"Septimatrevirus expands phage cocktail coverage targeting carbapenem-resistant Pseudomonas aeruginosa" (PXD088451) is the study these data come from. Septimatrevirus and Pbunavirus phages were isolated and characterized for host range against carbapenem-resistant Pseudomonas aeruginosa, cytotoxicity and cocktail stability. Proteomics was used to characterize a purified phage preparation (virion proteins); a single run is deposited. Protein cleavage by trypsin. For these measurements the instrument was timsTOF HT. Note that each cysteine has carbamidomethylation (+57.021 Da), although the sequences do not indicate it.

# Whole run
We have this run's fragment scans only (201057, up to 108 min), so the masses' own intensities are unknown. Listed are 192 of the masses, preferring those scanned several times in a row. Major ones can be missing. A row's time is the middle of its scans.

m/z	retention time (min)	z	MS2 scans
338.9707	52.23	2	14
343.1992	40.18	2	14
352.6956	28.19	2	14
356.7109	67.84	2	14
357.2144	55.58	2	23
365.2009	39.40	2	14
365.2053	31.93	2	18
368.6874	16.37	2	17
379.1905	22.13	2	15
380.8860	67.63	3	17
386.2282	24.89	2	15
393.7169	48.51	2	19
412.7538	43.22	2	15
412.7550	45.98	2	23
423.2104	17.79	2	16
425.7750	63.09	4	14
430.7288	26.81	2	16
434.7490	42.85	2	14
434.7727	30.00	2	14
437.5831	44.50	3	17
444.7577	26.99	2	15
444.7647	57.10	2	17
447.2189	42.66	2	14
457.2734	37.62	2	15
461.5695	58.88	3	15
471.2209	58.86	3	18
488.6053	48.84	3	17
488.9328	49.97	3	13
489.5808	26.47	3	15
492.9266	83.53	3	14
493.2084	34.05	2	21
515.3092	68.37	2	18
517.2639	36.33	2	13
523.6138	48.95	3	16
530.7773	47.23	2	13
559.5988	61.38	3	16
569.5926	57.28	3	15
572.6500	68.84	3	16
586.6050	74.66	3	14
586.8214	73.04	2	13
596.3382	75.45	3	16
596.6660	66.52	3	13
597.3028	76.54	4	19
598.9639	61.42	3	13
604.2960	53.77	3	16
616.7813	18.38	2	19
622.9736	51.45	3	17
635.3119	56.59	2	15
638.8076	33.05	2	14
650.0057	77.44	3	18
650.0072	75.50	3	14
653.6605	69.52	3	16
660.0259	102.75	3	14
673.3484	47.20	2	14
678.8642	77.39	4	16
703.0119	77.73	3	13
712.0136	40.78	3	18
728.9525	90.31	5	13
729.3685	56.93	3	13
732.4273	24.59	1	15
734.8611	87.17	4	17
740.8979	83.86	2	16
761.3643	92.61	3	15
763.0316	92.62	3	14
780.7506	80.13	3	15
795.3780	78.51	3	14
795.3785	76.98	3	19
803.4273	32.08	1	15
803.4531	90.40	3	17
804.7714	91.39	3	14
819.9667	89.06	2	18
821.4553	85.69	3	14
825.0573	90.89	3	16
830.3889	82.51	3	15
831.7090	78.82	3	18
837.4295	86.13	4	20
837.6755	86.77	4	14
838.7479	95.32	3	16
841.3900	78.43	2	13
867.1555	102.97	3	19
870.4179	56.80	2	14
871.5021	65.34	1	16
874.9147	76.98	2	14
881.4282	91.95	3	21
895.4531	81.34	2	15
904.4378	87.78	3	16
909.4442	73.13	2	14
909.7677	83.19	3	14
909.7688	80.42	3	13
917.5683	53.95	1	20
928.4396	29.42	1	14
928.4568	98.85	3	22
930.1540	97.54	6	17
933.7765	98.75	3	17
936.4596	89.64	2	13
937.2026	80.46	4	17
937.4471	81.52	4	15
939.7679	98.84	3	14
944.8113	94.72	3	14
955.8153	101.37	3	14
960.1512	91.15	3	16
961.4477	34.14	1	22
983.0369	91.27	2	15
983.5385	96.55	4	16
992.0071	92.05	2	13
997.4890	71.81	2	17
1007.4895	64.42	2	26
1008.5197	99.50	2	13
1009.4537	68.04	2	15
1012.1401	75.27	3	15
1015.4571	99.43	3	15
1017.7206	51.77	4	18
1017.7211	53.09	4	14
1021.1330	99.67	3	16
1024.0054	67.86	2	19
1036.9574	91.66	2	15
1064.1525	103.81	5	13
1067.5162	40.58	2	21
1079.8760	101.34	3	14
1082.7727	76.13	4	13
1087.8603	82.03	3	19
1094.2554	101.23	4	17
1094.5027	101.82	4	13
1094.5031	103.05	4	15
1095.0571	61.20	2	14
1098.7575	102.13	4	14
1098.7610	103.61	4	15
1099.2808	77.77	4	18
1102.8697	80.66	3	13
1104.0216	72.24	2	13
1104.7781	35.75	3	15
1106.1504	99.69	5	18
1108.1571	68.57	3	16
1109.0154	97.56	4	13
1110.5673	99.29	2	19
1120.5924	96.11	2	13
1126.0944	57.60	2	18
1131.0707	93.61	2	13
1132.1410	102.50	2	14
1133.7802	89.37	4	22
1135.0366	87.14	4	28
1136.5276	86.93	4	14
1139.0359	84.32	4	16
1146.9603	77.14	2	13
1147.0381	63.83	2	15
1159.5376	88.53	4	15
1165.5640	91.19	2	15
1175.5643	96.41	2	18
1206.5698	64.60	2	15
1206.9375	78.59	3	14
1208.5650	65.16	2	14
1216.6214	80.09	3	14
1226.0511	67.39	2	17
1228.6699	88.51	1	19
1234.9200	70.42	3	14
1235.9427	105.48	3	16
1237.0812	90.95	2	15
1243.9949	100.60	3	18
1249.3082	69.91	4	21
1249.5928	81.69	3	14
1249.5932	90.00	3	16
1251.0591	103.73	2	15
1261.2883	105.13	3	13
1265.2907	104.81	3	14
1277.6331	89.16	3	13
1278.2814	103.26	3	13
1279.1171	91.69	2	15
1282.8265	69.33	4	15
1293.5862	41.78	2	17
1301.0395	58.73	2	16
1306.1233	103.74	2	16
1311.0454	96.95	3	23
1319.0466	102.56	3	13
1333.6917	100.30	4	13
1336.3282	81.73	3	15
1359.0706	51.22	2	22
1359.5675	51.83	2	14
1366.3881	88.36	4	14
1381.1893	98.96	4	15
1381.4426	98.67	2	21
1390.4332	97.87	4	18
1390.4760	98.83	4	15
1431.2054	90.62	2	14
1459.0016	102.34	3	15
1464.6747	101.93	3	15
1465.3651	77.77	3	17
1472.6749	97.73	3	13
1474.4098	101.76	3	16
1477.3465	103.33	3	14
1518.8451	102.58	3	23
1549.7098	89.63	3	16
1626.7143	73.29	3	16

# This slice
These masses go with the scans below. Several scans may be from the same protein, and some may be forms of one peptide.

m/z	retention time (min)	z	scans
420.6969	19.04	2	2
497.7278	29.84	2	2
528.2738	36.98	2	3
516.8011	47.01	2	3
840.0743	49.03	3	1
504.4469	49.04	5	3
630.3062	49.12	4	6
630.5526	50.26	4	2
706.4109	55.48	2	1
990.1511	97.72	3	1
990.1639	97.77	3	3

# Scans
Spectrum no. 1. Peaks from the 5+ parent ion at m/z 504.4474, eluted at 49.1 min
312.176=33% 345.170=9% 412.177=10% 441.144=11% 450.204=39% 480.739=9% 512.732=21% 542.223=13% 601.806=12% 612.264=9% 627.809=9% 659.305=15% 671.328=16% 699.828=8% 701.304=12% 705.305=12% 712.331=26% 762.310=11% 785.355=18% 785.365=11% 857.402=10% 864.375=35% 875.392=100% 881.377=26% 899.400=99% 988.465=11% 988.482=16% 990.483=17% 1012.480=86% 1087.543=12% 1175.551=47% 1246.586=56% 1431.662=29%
Sequence: YLTHSSEGIVNAAYLNDKDDHR 99%
Fragment matches:
  312.176 y2
  345.170 b6^2
  450.204 y7^2
  542.223 y4
  627.809 b12-18^2
  659.305 y11^2
  785.355 y6
  875.392 b8
  881.377 y7-18
  899.400 y7
  988.465 b9
  1012.480 y8
  1087.543 b10
  1175.551 y9
  1246.586 y10
  1431.662 y12

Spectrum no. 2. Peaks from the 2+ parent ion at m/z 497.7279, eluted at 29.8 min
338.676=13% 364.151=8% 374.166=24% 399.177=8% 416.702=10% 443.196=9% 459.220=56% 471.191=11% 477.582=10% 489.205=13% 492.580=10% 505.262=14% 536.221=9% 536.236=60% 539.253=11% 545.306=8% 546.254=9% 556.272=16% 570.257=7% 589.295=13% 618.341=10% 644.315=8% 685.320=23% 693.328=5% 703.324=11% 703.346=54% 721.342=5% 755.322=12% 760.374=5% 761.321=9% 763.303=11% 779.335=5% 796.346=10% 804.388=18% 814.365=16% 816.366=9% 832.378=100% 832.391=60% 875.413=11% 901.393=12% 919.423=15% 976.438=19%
Sequence: SKNEPFESG 99%
Fragment matches:
  364.151 FES internal
  416.702 b7^2
  459.220 b4
  489.205 p-17^2
  536.236 y5
  539.253 b5-17
  556.272 b5
  685.320 b6-18
  703.346 b6
  761.321 y7-18
  779.335 y7
  804.388 a7
  814.365 b7-18
  832.378 b7
  901.393 b8-18
  919.423 b8

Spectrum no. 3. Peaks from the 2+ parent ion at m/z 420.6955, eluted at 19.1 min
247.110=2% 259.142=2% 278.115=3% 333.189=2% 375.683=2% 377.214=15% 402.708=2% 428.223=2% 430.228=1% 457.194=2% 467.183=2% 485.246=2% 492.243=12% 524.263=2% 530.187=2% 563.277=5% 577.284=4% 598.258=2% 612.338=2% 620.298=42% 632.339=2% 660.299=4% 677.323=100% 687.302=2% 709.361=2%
Sequence: YGGADTTR 99%
Fragment matches:
  259.142 y2-17
  278.115 b3
  377.214 y3
  492.243 y4
  563.277 y5
  620.298 y6
  660.299 y7-17
  677.323 y7

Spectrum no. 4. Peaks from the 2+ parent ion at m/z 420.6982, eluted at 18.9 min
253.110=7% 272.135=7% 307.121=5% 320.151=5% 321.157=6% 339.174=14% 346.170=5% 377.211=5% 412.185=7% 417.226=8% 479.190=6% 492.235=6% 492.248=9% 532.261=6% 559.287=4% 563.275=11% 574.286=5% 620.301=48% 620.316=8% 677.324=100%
Same precursor as scan 3 and at about the same time. Shared peaks include scan 3's y3, y4, y5, y6 and y7.
Sequence: YGGADTTR 99%
Fragment matches:
  377.211 y3
  412.185 p-17^2
  492.235 y4
  563.275 y5
  620.301 y6
  677.324 y7

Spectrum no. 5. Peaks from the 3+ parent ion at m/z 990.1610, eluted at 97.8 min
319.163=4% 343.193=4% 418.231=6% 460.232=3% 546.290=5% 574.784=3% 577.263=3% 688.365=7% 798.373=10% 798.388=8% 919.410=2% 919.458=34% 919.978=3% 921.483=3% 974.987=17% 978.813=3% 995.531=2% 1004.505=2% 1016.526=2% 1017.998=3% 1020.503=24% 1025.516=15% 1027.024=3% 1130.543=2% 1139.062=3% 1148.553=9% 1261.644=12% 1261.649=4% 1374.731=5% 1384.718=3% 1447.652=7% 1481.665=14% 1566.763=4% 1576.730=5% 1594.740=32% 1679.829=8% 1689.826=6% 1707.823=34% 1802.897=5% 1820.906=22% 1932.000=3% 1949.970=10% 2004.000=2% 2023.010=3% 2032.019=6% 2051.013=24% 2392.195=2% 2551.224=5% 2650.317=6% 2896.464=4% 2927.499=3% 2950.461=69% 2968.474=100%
Sequence: DDKFAFSDQALDQLILQTPEFQVDGK 90%
Fragment matches:
  319.163 y3
  418.231 y4
  460.232 y8^2
  546.290 y5
  574.784 y10^2
  577.263 b5
  919.458 y8
  974.987 b17^2
  1020.503 y9
  1025.516 b18^2
  1130.543 y10-18
  1148.553 y10
  1261.644 y11
  1374.731 y12
  1481.665 b13
  1576.730 b14-18
  1594.740 b14
  1679.829 a15
  1689.826 b15-18
  1707.823 b15
  1802.897 b16-18
  1820.906 b16
  2032.019 b18-18
  2392.195 y21
  2551.224 b22
  2650.317 b23
  2968.474 p

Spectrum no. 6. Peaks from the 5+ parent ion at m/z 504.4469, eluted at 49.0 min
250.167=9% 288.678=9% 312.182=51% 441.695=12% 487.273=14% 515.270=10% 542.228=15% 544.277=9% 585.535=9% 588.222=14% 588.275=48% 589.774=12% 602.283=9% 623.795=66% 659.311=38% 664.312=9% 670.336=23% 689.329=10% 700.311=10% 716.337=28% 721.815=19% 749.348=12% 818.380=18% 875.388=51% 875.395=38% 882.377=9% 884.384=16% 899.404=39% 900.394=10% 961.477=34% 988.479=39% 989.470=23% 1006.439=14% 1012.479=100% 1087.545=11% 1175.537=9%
The same precursor as scan 1 and at about the same time. The peaks in common include that scan's b9, b10, y2, y4, y7, y8, y9 and y11^2.
Sequence: YLTHSSEGIVNAAYLNDKDDHR 99%
Fragment matches:
  312.182 y2
  441.695 y7-17^2
  515.270 b4
  542.228 y4
  544.277 b10^2
  588.275 y9^2
  602.283 b5
  623.795 y10^2
  659.311 y11^2
  670.336 y5
  689.329 b6
  716.337 y12^2
  818.380 b7
  875.388 b8
  882.377 y7-17
  899.404 y7
  988.479 b9
  1012.479 y8
  1087.545 b10
  1175.537 y9

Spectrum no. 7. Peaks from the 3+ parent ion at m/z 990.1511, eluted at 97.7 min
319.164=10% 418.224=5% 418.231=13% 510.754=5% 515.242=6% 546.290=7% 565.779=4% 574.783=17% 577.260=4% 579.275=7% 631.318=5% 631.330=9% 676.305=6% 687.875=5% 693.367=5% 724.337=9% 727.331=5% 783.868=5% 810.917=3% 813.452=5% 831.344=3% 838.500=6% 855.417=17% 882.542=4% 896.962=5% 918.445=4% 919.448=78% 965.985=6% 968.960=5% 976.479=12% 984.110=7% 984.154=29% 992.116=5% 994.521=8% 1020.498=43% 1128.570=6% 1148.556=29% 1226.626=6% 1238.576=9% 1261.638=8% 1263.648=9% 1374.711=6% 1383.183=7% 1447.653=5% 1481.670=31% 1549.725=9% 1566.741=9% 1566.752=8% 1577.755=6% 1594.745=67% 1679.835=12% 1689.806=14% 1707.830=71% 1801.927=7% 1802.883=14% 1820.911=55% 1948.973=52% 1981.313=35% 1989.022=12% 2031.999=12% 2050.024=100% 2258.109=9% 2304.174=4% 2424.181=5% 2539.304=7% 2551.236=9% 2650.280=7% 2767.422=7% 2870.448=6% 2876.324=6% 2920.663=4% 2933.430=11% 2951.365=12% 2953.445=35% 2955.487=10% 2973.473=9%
The same precursor as scan 5 and at about the same time. The peaks in common include that scan's y4, y5, y8, y9, y10, y10^2, y11 and y12.
Sequence: DDKFAFSDQALDQLILQTPEFQVDGK 90%
Fragment matches:
  319.164 y3
  418.231 y4
  510.754 y9^2
  546.290 y5
  565.779 y10-18^2
  574.783 y10^2
  577.260 b5
  631.330 y11^2
  687.875 y12^2
  693.367 y6
  724.337 b6
  919.448 y8
  965.985 b17-18^2
  984.154 p-18^3
  1020.498 y9
  1148.556 y10
  1238.576 b11
  1261.638 y11
  1374.711 y12
  1383.183 b24^2
  1481.670 b13
  1566.752 a14
  1594.745 b14
  1679.835 a15
  1689.806 b15-18
  1707.830 b15
  1802.883 b16-18
  1820.911 b16
  1948.973 b17
  2031.999 b18-18
  2050.024 b18
  2258.109 b20-18
  2551.236 b22
  2650.280 b23

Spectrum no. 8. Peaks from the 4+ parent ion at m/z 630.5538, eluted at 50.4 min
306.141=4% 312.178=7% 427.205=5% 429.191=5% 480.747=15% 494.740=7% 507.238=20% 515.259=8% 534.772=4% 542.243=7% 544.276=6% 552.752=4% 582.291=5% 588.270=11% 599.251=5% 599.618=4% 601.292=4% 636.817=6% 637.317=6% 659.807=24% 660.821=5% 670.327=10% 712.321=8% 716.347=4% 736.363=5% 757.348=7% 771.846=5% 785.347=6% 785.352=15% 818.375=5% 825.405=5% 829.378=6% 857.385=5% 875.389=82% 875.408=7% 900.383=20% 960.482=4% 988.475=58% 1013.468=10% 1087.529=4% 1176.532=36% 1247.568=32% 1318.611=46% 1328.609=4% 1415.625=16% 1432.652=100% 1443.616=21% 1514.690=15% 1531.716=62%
Against scan 1, this peptide measures about 0.99 Da heavier. The peaks in common include that scan's b8, b9, b10, y2 and y6. Moved by the same mass, divided by the ion's charge: that scan's y7 to 900.383, y8 to 1013.468, y9 to 1176.532, y10 to 1247.568, y11^2 to 659.807.
Sequence: YLTHSSEGIVNAAYLN[Deamidated]DKDDHR 99%
Fragment matches:
  312.178 y2
  427.205 y3
  429.191 b8-18^2
  494.740 b9^2
  507.238 y8^2
  515.259 b4
  544.276 b10^2
  601.292 b11^2
  636.817 b12^2
  637.317 b12^2 M+1
  659.807 y11^2
  670.327 y5
  757.348 y13-18^2
  785.352 y6
  818.375 b7
  857.385 b8-18
  875.389 b8
  900.383 y7
  960.482 a9
  988.475 b9
  1013.468 y8
  1087.529 b10
  1176.532 y9
  1247.568 y10
  1318.611 y11
  1415.625 y12-17
  1432.652 y12
  1514.690 y13-17
  1531.716 y13

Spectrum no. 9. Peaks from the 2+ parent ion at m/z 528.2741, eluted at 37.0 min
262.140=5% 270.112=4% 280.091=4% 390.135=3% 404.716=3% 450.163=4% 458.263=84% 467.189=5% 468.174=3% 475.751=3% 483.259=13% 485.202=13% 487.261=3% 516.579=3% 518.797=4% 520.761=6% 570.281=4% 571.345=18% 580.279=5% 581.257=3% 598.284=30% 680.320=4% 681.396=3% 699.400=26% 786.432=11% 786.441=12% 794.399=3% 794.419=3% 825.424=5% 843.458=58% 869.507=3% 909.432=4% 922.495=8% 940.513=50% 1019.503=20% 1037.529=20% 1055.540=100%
Sequence: DPGSQIPVDK 99%
Fragment matches:
  262.140 y2
  270.112 b3
  458.263 y4
  467.189 b5-18
  468.174 b5-17
  483.259 PGSQI internal
  485.202 b5
  571.345 y5
  580.279 b6-18
  581.257 b6-17
  598.284 b6
  681.396 y6-18
  699.400 y6
  786.432 y7
  794.399 b8
  843.458 y8
  909.432 b9
  922.495 y9-18
  940.513 y9
  1055.540 p

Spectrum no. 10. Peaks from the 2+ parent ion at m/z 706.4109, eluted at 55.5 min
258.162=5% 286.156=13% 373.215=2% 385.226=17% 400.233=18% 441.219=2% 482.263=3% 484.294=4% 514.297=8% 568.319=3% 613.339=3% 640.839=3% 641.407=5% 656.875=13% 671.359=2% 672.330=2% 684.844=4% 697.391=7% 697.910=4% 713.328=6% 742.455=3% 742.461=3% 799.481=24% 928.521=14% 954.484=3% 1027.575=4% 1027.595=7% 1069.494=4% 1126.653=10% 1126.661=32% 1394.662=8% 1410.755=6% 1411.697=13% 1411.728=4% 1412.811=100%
Sequence: VWVVEGTLKPGAR 99%
Fragment matches:
  258.162 a2
  286.156 b2
  385.226 b3
  400.233 y4
  484.294 b4
  514.297 y10^2
  613.339 b5
  641.407 y6
  656.875 y12^2
  742.455 y7
  799.481 y8
  928.521 y9
  1027.595 y10
  1126.661 y11

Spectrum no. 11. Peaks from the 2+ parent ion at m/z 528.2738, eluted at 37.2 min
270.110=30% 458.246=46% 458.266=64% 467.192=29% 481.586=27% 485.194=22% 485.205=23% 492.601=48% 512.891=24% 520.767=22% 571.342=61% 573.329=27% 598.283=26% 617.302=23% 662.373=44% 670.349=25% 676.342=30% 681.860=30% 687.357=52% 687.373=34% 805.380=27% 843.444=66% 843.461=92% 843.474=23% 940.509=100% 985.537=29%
Same precursor as scan 9 and at about the same time. The peaks in common include scan 9's b3, b5, b6, y4, y5, y8 and y9.
Sequence: DPGSQIPVDK 99%
Fragment matches:
  270.110 b3
  458.266 y4
  467.192 b5-18
  485.194 b5
  571.342 y5
  598.283 b6
  843.461 y8
  940.509 y9

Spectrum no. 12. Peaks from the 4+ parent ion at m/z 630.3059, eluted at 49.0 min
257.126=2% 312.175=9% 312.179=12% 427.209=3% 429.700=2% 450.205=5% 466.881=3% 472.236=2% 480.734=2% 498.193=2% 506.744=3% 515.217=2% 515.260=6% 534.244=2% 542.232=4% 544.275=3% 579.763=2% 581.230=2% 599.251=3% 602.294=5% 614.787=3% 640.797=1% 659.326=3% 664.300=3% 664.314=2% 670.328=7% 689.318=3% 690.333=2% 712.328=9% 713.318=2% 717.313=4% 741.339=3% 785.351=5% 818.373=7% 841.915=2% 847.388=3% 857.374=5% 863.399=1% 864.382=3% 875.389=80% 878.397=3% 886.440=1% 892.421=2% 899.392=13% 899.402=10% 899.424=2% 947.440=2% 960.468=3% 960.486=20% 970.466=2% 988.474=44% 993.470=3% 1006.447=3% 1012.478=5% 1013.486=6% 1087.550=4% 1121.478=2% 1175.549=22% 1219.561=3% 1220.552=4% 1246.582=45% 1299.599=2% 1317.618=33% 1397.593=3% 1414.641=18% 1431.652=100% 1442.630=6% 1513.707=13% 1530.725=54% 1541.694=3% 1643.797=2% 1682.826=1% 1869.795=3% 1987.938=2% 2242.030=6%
The same neutral mass as scan 6, at another charge and at about the same time. Shared peaks include that scan's b10, b10^2, y2, y4, y5, y7, y8 and y9.
Sequence: YLTHSSEGIVNAAYLNDKDDHR 99%
Fragment matches:
  257.126 NAA internal
  312.179 y2
  427.209 y3
  450.205 y7^2
  506.744 y8^2
  515.260 b4
  542.232 y4
  544.275 b10^2
  579.763 y9-17^2
  602.294 b5
  614.787 y10-18^2
  670.328 y5
  689.318 b6
  785.351 y6
  818.373 b7
  841.915 y15-18^2
  857.374 b8-18
  875.389 b8
  899.392 y7
  970.466 b9-18
  988.474 b9
  993.470 y18-18^2
  1012.478 y8
  1013.486 y8 M+1
  1087.550 b10
  1175.549 y9
  1246.582 y10
  1299.599 y11-18
  1317.618 y11
  1414.641 y12-17
  1431.652 y12
  1513.707 y13-17
  1530.725 y13
  1643.797 y14
  1682.826 y15-18
  2242.030 y20

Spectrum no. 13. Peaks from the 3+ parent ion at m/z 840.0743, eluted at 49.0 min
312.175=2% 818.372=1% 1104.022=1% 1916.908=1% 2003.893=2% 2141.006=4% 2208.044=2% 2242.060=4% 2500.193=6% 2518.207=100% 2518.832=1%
Sequence: YLTHSSEGIVNAAYLNDKDDHR 60%
Fragment matches:
  818.372 b7
  1104.022 b20^2
  1916.908 y17
  2141.006 y19
  2242.060 y20
  2518.207 p

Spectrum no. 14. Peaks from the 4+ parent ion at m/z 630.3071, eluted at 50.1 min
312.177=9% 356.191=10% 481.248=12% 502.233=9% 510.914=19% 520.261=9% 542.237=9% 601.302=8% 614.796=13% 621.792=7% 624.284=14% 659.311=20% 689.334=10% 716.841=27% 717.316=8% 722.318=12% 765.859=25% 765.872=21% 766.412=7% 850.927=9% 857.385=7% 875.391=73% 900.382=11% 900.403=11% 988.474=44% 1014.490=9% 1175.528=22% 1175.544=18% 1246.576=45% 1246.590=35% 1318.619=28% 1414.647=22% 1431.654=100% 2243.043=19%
The same neutral mass as scan 6, in a different charge state. The peaks in common include scan 6's b6, b8, b9, y2, y4, y9 and y11^2.
Sequence: YLTHSSEGIVNAAYLNDKDDHR 90%
Fragment matches:
  312.177 y2
  356.191 VNAA internal
  510.914 y13^3
  542.237 y4
  601.302 b11^2
  614.796 y10-18^2
  659.311 y11^2
  689.334 b6
  765.872 y13^2
  850.927 y15^2
  857.385 b8-18
  875.391 b8
  988.474 b9
  1175.544 y9
  1246.576 y10
  1414.647 y12-17
  1431.654 y12

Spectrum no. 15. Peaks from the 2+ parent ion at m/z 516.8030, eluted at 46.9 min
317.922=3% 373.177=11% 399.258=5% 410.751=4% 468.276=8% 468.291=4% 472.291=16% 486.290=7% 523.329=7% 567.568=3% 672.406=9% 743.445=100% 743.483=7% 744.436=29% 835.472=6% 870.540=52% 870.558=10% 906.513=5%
Sequence: unknown

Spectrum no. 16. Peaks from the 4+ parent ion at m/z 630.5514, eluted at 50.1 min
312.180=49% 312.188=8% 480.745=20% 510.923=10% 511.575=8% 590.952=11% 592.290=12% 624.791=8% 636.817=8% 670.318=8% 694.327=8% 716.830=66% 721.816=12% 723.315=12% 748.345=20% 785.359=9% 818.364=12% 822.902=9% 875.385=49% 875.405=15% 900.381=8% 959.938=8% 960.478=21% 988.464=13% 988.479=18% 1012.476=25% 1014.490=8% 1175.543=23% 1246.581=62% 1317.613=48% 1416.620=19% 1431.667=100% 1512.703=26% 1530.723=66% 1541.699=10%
Same precursor as scan 8 and at about the same time. A modification may sit on another residue here, which would move the fragments between the two sites. The peaks in common include scan 8's b7, b8, b9, y2, y5 and y6.
Sequence: YLTHSSEGIVN[Deamidated]AAYLNDKDDHR 90%
Fragment matches:
  312.180 y2
  670.318 y5
  716.830 y12^2
  748.345 y20^3
  785.359 y6
  818.364 b7
  822.902 y14^2
  875.385 b8
  960.478 a9
  988.479 b9
  1012.476 y8
  1175.543 y9
  1246.581 y10
  1317.613 y11

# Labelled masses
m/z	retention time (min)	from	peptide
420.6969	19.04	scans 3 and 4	YGGADTTR
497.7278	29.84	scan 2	SKNEPFESG
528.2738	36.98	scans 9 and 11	DPGSQIPVDK
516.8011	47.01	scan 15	unassigned
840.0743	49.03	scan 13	YLTHSSEGIVNAAYLNDKDDHR (uncertain)
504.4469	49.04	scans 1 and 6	YLTHSSEGIVNAAYLNDKDDHR
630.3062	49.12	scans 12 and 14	YLTHSSEGIVNAAYLNDKDDHR
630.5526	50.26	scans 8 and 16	YLTHSSEGIVNAAYLN[Deamidated]DKDDHR
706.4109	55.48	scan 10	VWVVEGTLKPGAR
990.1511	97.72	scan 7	DDKFAFSDQALDQLILQTPEFQVDGK
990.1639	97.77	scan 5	DDKFAFSDQALDQLILQTPEFQVDGK